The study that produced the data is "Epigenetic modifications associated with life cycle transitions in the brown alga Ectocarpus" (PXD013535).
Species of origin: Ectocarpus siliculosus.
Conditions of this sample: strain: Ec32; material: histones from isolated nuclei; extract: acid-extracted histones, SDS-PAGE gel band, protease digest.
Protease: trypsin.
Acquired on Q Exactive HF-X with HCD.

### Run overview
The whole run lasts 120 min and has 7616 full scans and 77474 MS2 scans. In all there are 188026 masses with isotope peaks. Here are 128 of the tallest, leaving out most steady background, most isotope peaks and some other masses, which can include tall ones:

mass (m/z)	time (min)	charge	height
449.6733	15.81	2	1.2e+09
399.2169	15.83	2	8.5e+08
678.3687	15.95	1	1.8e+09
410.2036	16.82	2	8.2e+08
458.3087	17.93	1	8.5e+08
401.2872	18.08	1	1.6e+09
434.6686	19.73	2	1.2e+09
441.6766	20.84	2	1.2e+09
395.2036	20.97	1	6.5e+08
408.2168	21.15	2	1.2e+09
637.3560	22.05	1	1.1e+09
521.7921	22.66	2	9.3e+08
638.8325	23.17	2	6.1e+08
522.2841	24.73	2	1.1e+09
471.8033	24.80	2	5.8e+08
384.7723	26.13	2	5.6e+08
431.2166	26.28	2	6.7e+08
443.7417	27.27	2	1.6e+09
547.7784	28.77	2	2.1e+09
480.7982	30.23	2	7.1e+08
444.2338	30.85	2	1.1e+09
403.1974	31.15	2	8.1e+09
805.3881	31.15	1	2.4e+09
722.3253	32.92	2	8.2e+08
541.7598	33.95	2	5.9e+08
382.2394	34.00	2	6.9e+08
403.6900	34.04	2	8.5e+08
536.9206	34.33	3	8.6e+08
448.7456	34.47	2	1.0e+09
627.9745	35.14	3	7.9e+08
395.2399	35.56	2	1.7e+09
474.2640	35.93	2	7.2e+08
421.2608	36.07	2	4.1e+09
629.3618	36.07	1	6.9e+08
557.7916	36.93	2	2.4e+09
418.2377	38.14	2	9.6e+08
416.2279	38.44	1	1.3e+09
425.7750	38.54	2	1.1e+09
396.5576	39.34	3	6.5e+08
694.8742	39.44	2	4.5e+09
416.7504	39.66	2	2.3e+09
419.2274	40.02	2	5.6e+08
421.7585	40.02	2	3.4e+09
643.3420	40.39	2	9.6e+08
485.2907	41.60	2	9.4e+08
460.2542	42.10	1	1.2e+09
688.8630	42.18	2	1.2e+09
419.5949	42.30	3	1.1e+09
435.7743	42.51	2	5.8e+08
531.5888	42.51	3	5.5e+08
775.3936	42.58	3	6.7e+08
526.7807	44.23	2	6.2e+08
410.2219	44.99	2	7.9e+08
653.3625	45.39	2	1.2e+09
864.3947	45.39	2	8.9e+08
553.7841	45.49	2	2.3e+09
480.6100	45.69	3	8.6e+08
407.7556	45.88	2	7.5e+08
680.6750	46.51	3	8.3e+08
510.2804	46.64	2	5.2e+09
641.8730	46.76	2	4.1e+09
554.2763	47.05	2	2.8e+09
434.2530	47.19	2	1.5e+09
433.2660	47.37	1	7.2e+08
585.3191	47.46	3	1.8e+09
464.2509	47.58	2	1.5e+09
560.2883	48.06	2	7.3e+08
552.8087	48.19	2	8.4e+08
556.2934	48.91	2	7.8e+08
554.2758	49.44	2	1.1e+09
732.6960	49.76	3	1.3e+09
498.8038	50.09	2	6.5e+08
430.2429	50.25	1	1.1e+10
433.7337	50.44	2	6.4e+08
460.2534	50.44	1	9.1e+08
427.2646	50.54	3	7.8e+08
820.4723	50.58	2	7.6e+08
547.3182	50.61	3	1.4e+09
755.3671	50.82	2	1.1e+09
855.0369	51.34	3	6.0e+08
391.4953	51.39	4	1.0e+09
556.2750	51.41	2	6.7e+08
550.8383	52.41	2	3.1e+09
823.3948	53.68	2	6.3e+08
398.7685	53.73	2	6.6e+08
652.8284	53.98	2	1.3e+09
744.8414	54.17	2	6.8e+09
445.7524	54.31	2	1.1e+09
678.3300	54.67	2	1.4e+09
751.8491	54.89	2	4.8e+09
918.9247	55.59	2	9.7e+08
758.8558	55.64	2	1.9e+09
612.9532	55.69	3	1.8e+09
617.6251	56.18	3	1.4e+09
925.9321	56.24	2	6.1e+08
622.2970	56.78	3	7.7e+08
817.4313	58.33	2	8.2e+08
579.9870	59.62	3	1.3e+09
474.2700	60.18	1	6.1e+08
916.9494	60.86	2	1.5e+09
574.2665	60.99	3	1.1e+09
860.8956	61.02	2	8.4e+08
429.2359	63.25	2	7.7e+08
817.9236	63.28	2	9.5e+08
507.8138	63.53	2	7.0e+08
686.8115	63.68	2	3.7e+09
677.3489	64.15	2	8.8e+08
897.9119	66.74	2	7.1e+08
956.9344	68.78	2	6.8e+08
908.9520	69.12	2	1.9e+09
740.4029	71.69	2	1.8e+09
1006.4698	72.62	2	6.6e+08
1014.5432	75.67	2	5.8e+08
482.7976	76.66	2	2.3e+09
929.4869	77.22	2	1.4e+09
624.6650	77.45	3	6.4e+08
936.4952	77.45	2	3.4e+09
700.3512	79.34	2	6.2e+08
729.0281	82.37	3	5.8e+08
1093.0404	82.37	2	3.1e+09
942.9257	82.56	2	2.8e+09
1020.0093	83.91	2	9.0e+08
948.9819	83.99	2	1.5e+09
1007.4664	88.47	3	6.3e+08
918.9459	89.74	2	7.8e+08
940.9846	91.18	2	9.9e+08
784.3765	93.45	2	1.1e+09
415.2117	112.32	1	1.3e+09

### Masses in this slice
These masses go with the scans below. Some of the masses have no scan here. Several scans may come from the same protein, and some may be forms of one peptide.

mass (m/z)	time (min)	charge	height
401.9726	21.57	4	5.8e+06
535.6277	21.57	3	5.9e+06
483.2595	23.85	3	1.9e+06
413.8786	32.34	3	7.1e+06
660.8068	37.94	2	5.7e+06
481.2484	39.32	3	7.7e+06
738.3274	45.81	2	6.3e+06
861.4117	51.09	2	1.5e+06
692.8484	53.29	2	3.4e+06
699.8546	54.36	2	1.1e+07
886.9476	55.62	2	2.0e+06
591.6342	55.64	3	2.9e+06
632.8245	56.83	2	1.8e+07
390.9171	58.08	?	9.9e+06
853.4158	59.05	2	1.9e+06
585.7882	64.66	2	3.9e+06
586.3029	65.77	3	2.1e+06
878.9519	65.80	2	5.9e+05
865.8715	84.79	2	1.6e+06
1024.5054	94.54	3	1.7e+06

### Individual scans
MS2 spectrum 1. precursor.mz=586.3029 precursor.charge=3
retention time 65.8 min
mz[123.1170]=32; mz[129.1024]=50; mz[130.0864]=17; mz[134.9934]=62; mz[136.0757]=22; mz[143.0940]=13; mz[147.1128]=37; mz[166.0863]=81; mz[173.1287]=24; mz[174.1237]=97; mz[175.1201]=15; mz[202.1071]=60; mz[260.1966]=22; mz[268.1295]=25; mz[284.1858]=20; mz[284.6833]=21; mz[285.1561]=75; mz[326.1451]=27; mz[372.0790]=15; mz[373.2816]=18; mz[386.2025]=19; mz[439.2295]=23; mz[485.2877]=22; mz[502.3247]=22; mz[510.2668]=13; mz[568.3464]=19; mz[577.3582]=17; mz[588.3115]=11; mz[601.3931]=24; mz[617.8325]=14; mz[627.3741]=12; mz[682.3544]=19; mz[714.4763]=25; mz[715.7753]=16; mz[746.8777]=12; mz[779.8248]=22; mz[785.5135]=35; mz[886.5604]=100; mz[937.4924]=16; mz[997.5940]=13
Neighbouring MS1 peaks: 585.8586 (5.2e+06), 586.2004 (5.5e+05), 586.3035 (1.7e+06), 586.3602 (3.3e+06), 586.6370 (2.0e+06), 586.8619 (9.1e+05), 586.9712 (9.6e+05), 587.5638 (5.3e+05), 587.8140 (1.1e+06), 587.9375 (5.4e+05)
Identified fragments: 166.0863 y1, 326.1451 b3, 439.2295 b4, 510.2668 b5, 937.4924 b9, 617.8325 b12^2+, 682.3544 b13^2+, 746.8777 b14^2+
Match: TSHIAKPAMPSLEEVF (firm)
From: ATP-dependent Clp protease proteolytic subunit (clpP, D8LGQ4)

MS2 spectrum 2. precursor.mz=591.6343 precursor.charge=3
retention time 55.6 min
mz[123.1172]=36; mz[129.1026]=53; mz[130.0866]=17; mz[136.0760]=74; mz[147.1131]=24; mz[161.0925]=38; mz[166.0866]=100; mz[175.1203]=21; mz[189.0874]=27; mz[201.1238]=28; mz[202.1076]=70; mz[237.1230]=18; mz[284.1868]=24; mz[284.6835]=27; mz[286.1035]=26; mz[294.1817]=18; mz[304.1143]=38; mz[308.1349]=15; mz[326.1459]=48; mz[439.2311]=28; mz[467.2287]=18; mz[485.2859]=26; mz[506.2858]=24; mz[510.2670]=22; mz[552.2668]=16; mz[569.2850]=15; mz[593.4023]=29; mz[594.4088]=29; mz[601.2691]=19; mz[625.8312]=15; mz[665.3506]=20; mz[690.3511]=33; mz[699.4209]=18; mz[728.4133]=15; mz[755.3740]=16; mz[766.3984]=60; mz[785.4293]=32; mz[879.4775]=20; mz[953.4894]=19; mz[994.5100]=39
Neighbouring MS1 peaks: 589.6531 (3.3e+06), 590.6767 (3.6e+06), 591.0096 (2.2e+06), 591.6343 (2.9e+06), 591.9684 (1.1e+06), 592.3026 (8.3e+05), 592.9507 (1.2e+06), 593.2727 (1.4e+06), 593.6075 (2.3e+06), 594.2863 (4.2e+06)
Compared with scan 1, the neutral mass is about 15.99 Da heavier. Shared peaks include scan 1's b3, b4, b5 and y1. Moved by the same mass, divided by the ion's charge: that scan's b9 to 953.4894, b12^2+ to 625.8312, b13^2+ to 690.3511.
Identified fragments: 166.0866 y1, 189.0874 b2, 326.1459 b3, 439.2311 b4, 510.2670 b5, 953.4894 b9, 569.2850 b11^2+, 625.8312 b12^2+, 690.3511 b13^2+, 308.1349 b3-18, 161.0925 a2
Match: TSHIAKPAM[Oxidation]PSLEEVF (firm)
From: ATP-dependent Clp protease proteolytic subunit (clpP, D8LGQ4)

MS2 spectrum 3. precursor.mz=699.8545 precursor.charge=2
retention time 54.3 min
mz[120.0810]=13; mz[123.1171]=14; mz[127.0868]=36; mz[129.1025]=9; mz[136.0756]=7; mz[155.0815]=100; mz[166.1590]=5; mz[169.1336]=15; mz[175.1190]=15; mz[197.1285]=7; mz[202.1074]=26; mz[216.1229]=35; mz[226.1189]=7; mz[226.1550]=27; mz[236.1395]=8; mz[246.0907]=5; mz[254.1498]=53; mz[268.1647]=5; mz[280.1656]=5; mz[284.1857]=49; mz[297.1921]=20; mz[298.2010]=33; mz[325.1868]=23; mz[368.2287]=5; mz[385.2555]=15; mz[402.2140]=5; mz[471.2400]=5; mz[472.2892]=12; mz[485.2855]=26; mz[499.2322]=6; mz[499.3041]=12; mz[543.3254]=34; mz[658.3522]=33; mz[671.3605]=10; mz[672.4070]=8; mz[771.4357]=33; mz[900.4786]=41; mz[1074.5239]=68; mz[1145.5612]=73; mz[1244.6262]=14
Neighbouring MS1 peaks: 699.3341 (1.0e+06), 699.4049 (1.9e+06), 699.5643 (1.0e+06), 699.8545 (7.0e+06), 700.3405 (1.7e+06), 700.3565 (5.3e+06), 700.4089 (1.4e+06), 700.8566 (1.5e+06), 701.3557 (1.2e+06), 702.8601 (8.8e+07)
Identified fragments: 175.1190 y1, 385.2555 y3, 472.2892 y4, 543.3254 y5, 658.3522 y6, 771.4357 y7, 900.4786 y8, 1074.5239 y9, 1145.5612 y10, 1244.6262 y11, 155.0815 b2, 254.1498 b3, 325.1868 b4, 499.2322 b5, 368.2287 y3-17, 236.1395 b3-18, 127.0868 a2, 226.1550 a3, 297.1921 a4, 471.2400 a5, 169.1336 internal PV-28, 197.1285 internal PV, 246.0907 internal AC[Propionamide], 268.1647 internal PVA
Match: GPVAC[Propionamide]EIDASPLR (good)
From: Cathepsin Z-like proteinase (Esi_0011_0056, D8LCL2)

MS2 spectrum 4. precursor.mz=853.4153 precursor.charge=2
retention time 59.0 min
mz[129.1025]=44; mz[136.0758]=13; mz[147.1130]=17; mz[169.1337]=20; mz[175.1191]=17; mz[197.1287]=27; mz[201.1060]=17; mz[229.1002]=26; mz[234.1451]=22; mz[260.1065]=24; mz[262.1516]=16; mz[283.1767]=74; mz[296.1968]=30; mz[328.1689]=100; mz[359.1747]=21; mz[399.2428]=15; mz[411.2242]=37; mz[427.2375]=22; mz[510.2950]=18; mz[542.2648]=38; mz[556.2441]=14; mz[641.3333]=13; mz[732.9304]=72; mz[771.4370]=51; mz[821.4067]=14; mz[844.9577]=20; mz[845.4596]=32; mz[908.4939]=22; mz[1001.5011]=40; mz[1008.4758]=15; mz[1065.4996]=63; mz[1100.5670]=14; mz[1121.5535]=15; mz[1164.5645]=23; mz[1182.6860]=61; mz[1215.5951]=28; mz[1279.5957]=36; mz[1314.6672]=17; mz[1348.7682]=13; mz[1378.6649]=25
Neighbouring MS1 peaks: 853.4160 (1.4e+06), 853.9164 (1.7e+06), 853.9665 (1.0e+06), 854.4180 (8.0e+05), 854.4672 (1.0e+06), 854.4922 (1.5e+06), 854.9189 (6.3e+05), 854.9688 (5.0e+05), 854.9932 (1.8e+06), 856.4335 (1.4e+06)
Identified fragments: 175.1191 y1, 262.1516 y2, 1008.4758 y9, 1065.4996 y10, 1164.5645 y11, 1279.5957 y12, 1378.6649 y13, 229.1002 b2, 328.1689 b3, 427.2375 b4, 542.2648 b5, 641.3333 b6, 1001.5011 y10-64, 1100.5670 y11-64, 1215.5951 y12-64, 1314.6672 y13-64, 201.1060 a2, 399.2428 a4, 296.1968 internal PVV, 411.2242 internal PVVD, 510.2950 internal PVVDV
Match: MPVVDVGGSQM[Oxidation]DVISR (firm)
From: ATP-dependent Clp protease proteolytic subunit (clpP, D8LGQ4)
Probable co-eluting peptide: QMVVDIIHPGVANVSK (2+), giving 147.1130 y1, 234.1451 y2, 260.1065 b2, 359.1747 b3, 771.4370 y8, 908.4939 y9, 1348.7682 y13

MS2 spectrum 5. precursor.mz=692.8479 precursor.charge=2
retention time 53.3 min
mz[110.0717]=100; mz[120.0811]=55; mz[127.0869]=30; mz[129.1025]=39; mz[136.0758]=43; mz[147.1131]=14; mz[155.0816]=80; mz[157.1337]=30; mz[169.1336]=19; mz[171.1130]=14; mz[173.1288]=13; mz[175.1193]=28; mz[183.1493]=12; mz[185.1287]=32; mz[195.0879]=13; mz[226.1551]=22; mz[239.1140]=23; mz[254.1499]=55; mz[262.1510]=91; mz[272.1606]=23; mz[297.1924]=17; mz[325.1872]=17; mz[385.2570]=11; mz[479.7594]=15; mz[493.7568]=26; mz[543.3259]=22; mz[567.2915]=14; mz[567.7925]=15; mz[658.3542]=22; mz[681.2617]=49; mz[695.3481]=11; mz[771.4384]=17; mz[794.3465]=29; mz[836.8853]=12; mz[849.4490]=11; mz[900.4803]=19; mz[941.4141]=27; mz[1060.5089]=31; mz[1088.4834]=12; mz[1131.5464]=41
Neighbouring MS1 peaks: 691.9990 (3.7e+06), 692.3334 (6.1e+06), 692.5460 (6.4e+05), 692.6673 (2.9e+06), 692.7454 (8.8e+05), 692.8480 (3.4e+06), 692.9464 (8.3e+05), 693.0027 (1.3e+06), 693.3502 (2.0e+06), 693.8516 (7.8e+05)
Compared with scan 3, the neutral mass is about 14.01 Da lighter. Shared peaks include scan 3's b3, b4, y1, y3, y5, y6, y7 and y8. Moved by the same mass: that scan's y9 to 1060.5089, y10 to 1131.5464.
Identified fragments: 175.1193 y1, 385.2570 y3, 543.3259 y5, 658.3542 y6, 771.4384 y7, 900.4803 y8, 1060.5089 y9, 1131.5464 y10, 155.0816 b2, 254.1499 b3, 325.1872 b4, 127.0869 a2, 226.1551 a3, 297.1924 a4
Match: GPVAC[Carbamidomethyl]EIDASPLR (firm)
From: Cathepsin Z-like proteinase (Esi_0011_0056, D8LCL2)
Probable co-eluting peptide: LASIHTPEHFFIGC[Carbamidomethyl]SDSR (3+), giving 185.1287 b2, 262.1510 y2, 272.1606 b3, 681.2617 y6, 794.3465 y7, 849.4490 b8, 941.4141 y8, 1088.4834 y9

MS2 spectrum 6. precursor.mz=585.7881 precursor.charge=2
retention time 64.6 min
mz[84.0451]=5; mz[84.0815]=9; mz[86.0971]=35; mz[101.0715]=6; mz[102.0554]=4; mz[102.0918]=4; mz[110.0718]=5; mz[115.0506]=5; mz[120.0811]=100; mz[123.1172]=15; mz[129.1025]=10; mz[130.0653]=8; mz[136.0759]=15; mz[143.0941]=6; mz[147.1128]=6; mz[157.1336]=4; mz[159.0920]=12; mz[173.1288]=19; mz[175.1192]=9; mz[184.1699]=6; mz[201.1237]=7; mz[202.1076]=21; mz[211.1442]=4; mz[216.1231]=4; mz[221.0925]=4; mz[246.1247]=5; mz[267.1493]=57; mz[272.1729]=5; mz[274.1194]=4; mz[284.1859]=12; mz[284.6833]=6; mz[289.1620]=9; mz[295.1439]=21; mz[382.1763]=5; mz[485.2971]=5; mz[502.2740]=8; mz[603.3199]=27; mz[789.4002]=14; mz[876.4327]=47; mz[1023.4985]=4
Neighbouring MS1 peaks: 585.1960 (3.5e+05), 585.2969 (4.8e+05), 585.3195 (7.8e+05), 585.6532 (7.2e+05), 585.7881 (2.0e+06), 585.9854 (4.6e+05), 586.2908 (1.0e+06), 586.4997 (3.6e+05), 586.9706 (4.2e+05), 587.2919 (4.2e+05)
Identified fragments: 175.1192 y1, 289.1620 y3, 502.2740 y5, 603.3199 y6, 789.4002 y7, 876.4327 y8, 1023.4985 y9, 295.1439 b2, 382.1763 b3, 267.1493 a2, 115.0506 internal GG, 246.1247 internal SW-28, 274.1194 internal SW, 120.0811 F immonium, 159.0920 W immonium
Match: FFSWTNVGGR (firm)
From: Cathepsin Z-like proteinase (Esi_0011_0056, D8LCL2)

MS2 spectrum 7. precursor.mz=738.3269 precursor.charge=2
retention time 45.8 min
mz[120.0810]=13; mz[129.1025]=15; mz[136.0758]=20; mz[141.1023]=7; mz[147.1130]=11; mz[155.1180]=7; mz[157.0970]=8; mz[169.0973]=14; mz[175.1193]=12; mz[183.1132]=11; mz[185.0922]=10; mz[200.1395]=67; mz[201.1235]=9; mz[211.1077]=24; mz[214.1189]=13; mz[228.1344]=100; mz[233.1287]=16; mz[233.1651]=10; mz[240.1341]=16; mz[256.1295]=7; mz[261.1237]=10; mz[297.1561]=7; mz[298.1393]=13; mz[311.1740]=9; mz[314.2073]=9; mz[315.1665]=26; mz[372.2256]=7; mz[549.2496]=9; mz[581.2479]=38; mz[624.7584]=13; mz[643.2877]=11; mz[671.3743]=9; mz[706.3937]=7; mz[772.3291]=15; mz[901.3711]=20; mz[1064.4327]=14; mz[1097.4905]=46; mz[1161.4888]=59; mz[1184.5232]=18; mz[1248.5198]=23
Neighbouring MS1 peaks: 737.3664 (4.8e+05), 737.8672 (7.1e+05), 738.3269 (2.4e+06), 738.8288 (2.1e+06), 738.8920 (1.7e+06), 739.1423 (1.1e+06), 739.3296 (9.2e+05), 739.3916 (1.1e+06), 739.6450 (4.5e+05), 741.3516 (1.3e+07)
Identified fragments: 175.1193 y1, 643.2877 y5, 772.3291 y6, 901.3711 y7, 1064.4327 y8, 1161.4888 y9, 581.2479 y9^2+, 1248.5198 y10, 624.7584 y10^2+, 228.1344 b2, 315.1665 b3, 1097.4905 y9-64, 549.2496 y9-64^2+, 1184.5232 y10-64, 211.1077 b2-17, 297.1561 b3-18, 298.1393 b3-17, 200.1395 a2, 157.0970 internal SP-28, 183.1132 internal LS-18, 185.0922 internal SP, 201.1235 internal LS, 233.1287 internal PY-28, 261.1237 internal PY, 136.0758 Y immonium
Match: NLSPYEEYM[Oxidation]ASR (firm)
From: Uncharacterized protein (Esi_0048_0112, D7G2R1)

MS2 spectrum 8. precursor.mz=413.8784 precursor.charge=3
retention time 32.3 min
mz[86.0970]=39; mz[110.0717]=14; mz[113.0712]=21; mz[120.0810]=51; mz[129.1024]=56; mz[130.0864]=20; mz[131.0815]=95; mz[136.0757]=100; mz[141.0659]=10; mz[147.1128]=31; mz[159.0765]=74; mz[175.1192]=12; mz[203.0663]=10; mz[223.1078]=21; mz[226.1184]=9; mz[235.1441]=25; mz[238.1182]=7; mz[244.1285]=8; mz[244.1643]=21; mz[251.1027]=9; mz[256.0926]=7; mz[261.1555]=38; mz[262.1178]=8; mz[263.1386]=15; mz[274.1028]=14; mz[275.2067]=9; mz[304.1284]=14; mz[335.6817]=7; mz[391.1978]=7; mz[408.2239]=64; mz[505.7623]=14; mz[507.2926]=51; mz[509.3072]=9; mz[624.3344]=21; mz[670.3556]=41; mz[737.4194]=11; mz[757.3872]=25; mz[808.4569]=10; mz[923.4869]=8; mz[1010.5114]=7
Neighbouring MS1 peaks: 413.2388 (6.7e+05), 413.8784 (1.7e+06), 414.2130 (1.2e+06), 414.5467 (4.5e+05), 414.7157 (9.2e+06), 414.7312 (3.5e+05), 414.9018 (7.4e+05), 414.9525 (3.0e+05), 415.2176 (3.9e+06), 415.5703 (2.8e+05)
Identified fragments: none made
Match: none found

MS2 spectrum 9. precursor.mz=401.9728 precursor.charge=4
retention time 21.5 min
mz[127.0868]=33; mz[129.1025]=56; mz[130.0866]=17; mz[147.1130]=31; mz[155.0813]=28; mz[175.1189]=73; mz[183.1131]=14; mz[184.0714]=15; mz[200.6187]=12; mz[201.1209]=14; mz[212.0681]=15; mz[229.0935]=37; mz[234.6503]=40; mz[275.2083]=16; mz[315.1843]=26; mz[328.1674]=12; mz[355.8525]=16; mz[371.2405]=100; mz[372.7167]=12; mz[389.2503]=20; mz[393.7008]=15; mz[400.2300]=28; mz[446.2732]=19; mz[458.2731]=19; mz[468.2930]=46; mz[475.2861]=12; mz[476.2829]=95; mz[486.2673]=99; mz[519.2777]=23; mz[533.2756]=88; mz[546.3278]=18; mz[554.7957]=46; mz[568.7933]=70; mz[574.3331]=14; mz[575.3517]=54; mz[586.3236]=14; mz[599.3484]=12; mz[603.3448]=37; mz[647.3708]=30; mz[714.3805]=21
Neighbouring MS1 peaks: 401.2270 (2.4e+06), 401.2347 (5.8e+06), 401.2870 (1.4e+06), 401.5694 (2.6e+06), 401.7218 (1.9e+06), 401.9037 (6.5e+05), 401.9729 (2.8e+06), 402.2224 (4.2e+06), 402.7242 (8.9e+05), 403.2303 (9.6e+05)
Identified fragments: 175.1189 y1, 371.2405 y3, 468.2930 y4, 234.6503 y4^2+, 400.2300 b3, 200.6187 b3^2+, 533.2756 b9^2+, 355.8525 b9^3+, 568.7933 b10^2+
Match: RKDPDRPAEAPPVR picked at isotope +1 (good)
From: ATP-dependent Clp protease proteolytic subunit (clpP, D8LGQ4)

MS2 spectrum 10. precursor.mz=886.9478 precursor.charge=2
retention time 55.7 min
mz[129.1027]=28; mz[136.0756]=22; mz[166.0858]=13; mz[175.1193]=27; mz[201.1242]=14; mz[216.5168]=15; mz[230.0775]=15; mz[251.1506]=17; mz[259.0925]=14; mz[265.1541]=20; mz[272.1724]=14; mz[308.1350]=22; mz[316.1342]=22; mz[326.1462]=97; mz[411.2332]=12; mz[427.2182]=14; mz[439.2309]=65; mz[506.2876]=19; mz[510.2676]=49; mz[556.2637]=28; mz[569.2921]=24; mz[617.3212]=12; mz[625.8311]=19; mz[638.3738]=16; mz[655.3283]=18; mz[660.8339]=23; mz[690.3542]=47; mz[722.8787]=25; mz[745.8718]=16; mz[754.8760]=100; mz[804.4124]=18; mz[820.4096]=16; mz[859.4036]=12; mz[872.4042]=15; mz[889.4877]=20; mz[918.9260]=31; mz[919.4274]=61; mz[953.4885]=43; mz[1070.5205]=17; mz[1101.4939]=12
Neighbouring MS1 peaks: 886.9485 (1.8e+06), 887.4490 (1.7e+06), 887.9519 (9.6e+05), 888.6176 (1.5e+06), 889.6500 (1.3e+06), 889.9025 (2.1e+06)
The same neutral mass as scan 2, at another charge and at about the same time. Recurring here: scan 2's b3, b4, b5, b9, b11^2+, b12^2+, b13^2+ and y1.
Identified fragments: 166.0858 y1, 265.1541 y2, 820.4096 y7, 326.1462 b3, 439.2309 b4, 510.2676 b5, 953.4885 b9, 569.2921 b11^2+, 625.8311 b12^2+, 690.3542 b13^2+, 754.8760 b14^2+, 804.4124 b15^2+, 308.1350 b3-18, 889.4877 b9-64, 617.3212 b12-17^2+, 745.8718 b14-18^2+, 411.2332 a4, 201.1242 internal SL, 251.1506 internal HI, 259.0925 internal EE, 316.1342 internal PAM[Oxidation], 427.2182 internal PSLE, 556.2637 internal PSLEE, 655.3283 internal PSLEEV
Match: TSHIAKPAM[Oxidation]PSLEEVF (firm)
From: ATP-dependent Clp protease proteolytic subunit (clpP, D8LGQ4)

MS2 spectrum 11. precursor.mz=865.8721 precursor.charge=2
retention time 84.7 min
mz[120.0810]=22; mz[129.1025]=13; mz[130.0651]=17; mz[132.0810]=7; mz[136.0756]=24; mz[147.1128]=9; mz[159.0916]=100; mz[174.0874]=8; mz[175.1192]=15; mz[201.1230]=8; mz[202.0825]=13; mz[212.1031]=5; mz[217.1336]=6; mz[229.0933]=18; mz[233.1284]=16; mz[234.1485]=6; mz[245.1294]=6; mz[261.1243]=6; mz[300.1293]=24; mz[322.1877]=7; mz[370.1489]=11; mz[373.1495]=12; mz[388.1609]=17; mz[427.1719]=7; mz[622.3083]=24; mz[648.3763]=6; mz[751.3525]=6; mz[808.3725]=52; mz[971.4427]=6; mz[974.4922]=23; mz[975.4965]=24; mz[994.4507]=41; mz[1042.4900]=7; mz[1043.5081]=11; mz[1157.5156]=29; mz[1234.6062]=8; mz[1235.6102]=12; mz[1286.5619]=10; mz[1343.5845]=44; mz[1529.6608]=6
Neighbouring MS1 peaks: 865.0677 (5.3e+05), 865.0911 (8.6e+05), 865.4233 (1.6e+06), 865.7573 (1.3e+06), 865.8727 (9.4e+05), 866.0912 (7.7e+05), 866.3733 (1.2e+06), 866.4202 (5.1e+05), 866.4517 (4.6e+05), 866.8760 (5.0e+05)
Identified fragments: 175.1192 y1, 322.1877 y2, 622.3083 y5, 751.3525 y6, 808.3725 y7, 994.4507 y8, 1157.5156 y9, 1286.5619 y10, 1343.5845 y11, 1529.6608 y12, 202.0825 b2, 388.1609 b3, 370.1489 b3-18, 427.1719 b4-18, 174.0874 a2, 373.1495 internal WGE, 120.0810 F immonium, 136.0756 Y immonium, 159.0916 W immonium
Match: NSWGEYWGEGGWFR (firm)
From: Cathepsin Z-like proteinase (Esi_0011_0056, D8LCL2)

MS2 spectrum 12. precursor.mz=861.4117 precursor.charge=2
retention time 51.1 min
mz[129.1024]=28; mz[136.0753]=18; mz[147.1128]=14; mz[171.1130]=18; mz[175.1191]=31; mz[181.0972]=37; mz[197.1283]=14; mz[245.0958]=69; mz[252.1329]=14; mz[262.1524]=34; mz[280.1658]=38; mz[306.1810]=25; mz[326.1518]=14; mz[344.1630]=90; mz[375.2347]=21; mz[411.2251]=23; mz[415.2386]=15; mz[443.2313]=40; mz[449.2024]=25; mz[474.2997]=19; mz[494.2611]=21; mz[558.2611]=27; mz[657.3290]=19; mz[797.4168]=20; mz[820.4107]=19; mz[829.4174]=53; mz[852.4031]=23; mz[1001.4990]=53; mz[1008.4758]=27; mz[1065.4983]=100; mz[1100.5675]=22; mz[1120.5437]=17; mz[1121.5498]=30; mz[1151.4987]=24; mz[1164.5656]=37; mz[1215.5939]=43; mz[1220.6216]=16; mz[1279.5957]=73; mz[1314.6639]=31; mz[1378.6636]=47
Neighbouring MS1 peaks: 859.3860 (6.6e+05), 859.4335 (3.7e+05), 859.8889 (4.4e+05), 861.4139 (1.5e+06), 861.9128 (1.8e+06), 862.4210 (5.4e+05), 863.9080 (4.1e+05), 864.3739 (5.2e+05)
Against scan 4, this peptide measures about 15.99 Da heavier. The peaks in common include scan 4's y1, y2, y9, y10, y11, y12 and y13. Moved by the same mass: scan 4's b2 to 245.0958, b3 to 344.1630, b4 to 443.2313, b5 to 558.2611, b6 to 657.3290.
Identified fragments: 175.1191 y1, 262.1524 y2, 375.2347 y3, 474.2997 y4, 1008.4758 y9, 1065.4983 y10, 1164.5656 y11, 1279.5957 y12, 1378.6636 y13, 245.0958 b2, 344.1630 b3, 443.2313 b4, 558.2611 b5, 657.3290 b6, 1001.4990 y10-64, 1100.5675 y11-64, 1215.5939 y12-64, 1314.6639 y13-64, 181.0972 b2-64, 280.1658 b3-64, 326.1518 b3-18, 494.2611 b5-64, 415.2386 a4, 829.4174 precursor-64^2+, 852.4031 precursor-18^2+, 197.1283 internal PV, 411.2251 internal PVVD
Match: M[Oxidation]PVVDVGGSQM[Oxidation]DVISR (firm)
From: ATP-dependent Clp protease proteolytic subunit (clpP, D8LGQ4)

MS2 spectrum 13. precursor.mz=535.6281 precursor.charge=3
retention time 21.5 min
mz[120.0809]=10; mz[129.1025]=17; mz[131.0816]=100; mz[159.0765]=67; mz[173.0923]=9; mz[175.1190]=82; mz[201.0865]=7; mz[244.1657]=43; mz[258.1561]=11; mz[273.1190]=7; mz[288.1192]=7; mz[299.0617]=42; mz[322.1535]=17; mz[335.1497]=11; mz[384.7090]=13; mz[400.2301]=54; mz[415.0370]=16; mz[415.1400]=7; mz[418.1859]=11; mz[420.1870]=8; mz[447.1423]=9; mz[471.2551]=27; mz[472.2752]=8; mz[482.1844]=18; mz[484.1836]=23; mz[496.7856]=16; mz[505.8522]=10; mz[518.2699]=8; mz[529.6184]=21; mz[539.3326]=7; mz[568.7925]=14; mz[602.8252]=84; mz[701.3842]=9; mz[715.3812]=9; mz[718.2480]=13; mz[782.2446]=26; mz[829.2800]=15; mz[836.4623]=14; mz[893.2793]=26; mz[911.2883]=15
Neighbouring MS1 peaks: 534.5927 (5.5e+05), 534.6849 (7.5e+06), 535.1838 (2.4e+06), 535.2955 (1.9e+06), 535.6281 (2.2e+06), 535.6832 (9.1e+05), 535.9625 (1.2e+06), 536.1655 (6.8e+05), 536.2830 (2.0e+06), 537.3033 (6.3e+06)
Identified fragments: 175.1190 y1, 539.3326 y5, 836.4623 y8, 496.7856 y9^2+, 602.8252 y11^2+, 400.2301 b3, 384.7090 b6^2+, 568.7925 b10^2+, 715.3812 b13^2+, 529.6184 precursor-17^3+
Match: RKDPDRPAEAPPVR picked at isotope +1 (good)
From: ATP-dependent Clp protease proteolytic subunit (clpP, D8LGQ4)

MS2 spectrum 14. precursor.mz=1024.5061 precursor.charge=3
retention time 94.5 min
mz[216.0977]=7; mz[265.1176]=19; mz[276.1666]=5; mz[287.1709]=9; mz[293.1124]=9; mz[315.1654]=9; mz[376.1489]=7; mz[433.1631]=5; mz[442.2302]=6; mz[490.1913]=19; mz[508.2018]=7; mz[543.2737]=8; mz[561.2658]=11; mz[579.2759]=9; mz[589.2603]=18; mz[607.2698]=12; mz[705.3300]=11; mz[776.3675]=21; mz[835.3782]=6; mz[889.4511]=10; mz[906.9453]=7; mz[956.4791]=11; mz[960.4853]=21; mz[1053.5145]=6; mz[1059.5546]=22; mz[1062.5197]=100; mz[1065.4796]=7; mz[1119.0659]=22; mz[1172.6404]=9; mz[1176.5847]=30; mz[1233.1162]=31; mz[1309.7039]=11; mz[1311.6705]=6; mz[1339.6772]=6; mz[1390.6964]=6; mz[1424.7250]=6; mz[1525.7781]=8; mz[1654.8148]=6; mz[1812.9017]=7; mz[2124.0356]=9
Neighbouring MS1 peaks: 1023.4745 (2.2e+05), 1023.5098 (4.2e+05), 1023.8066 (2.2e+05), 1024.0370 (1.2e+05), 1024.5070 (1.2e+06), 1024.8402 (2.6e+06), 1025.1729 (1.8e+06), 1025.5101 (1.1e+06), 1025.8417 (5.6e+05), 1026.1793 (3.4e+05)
Identified fragments: 276.1666 y2, 705.3300 y6, 776.3675 y7, 889.4511 y8, 960.4853 y9, 1059.5546 y10, 1172.6404 y11, 1309.7039 y12, 1424.7250 y13, 1525.7781 y14, 1654.8148 y15, 1812.9017 y17, 906.9453 y17^2+, 956.4791 y18^2+, 2124.0356 y20, 1062.5197 y20^2+, 1119.0659 y21^2+, 1176.5847 y22^2+, 1233.1162 y23^2+, 1339.6772 y26^2+, 293.1124 b2, 508.2018 b5, 607.2698 b6, 835.3782 b8, 1053.5145 y20-18^2+, 376.1489 b3-18, 490.1913 b5-18, 589.2603 b6-18, 265.1176 a2, 579.2759 a6, 216.0977 internal TGG, 315.1654 internal TGGV
Match: EYTGGVIDIPDVSAETDHIVAIAGWGETR (firm)
From: Cathepsin Z-like proteinase (Esi_0011_0056, D8LCL2)

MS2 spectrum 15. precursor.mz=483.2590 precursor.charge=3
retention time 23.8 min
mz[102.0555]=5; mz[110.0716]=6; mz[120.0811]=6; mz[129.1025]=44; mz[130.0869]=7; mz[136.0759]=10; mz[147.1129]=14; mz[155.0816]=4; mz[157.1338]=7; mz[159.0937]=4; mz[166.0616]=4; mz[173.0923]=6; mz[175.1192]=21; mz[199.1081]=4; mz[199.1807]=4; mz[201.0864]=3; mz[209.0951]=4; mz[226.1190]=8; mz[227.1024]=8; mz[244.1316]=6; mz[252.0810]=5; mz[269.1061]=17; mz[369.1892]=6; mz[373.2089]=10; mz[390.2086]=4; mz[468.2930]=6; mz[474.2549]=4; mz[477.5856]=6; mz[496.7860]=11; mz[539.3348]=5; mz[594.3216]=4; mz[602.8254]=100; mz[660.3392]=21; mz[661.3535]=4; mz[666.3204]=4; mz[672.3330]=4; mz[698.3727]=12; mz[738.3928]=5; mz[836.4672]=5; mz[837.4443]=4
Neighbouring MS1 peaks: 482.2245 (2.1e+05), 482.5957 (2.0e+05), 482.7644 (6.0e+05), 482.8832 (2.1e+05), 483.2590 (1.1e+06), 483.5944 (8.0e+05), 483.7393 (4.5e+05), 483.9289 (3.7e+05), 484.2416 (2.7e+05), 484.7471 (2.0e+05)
Identified fragments: 175.1192 y1, 468.2930 y4, 539.3348 y5, 836.4672 y8, 496.7860 y9^2+, 602.8254 y11^2+, 660.3392 y12^2+, 244.1316 b2, 226.1190 b2-18, 227.1024 b2-17, 477.5856 precursor-17^3+, 173.0923 internal AE-28, 201.0864 internal AE, 369.1892 internal PDR, 666.3204 internal PDRPAE, 102.0555 E immonium
Match: KDPDRPAEAPPVR (firm)
From: ATP-dependent Clp protease proteolytic subunit (clpP, D8LGQ4)

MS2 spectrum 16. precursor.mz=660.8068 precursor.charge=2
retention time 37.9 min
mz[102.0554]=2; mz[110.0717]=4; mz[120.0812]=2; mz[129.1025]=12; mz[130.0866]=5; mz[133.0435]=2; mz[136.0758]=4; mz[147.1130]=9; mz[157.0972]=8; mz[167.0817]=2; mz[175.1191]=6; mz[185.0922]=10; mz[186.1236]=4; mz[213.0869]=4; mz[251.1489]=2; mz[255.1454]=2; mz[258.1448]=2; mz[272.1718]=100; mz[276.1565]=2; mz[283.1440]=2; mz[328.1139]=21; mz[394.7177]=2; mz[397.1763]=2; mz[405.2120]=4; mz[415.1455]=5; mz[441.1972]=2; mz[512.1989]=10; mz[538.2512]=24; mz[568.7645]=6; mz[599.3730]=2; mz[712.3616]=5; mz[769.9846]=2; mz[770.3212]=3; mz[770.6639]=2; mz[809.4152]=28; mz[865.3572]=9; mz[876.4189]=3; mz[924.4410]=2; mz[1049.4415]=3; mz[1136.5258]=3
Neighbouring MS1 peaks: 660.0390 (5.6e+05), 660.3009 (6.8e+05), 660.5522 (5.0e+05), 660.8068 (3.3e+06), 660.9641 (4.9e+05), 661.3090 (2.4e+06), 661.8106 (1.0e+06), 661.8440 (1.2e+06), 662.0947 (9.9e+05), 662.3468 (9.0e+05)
Identified fragments: 175.1191 y1, 272.1718 y2, 712.3616 y6, 809.4152 y7, 405.2120 y7^2+, 924.4410 y8, 1136.5258 y10, 568.7645 y10^2+, 185.0922 b2, 397.1763 b4, 512.1989 b5, 1049.4415 b10, 255.1454 y2-17, 167.0817 b2-18, 157.0972 a2, 213.0869 internal PD, 328.1139 internal PDD, 415.1455 internal SPDD, 441.1972 internal PEVD, 538.2512 internal PPEVD, 102.0554 E immonium
Match: PSPDDPPEVDPR (firm)
From: ATP-dependent Clp protease proteolytic subunit (clpP, D8LGQ4)

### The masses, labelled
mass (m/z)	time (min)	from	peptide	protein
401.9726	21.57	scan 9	RKDPDRPAEAPPVR picked at isotope +1	clpP
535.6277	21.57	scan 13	RKDPDRPAEAPPVR picked at isotope +1	clpP
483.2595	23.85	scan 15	KDPDRPAEAPPVR	clpP
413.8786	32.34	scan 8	unassigned	-
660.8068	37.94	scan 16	PSPDDPPEVDPR	clpP
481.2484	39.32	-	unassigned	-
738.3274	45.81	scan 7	NLSPYEEYM[Oxidation]ASR	Uncharacterized protein (D7G2R1)
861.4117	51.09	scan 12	M[Oxidation]PVVDVGGSQM[Oxidation]DVISR	clpP
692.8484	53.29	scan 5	GPVAC[Carbamidomethyl]EIDASPLR	Cathepsin Z-like proteinase (D8LCL2)
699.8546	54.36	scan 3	GPVAC[Propionamide]EIDASPLR	Cathepsin Z-like proteinase (D8LCL2)
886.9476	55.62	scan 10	TSHIAKPAM[Oxidation]PSLEEVF	clpP
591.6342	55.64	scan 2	TSHIAKPAM[Oxidation]PSLEEVF	clpP
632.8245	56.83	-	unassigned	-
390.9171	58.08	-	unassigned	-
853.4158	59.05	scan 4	MPVVDVGGSQM[Oxidation]DVISR	clpP
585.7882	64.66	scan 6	FFSWTNVGGR	Cathepsin Z-like proteinase (D8LCL2)
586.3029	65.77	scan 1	TSHIAKPAMPSLEEVF	clpP
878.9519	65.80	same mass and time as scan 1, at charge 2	TSHIAKPAMPSLEEVF	clpP
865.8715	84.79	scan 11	NSWGEYWGEGGWFR	Cathepsin Z-like proteinase (D8LCL2)
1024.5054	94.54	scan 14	EYTGGVIDIPDVSAETDHIVAIAGWGETR	Cathepsin Z-like proteinase (D8LCL2)

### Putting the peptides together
- Scans 1, 2, 4, 9, 10, 12, 13, 15 and 16: 5 peptides of ATP-dependent Clp protease proteolytic subunit (clpP, D8LGQ4). These scans cover residues 65-106 and 277-292 of its 292 residues.
- Scans 3, 5, 6, 11 and 14: 4 peptides of Cathepsin Z-like proteinase (Esi_0011_0056, D8LCL2). These scans cover residues 37-46, 185-226 and 236-249 of its 738 residues.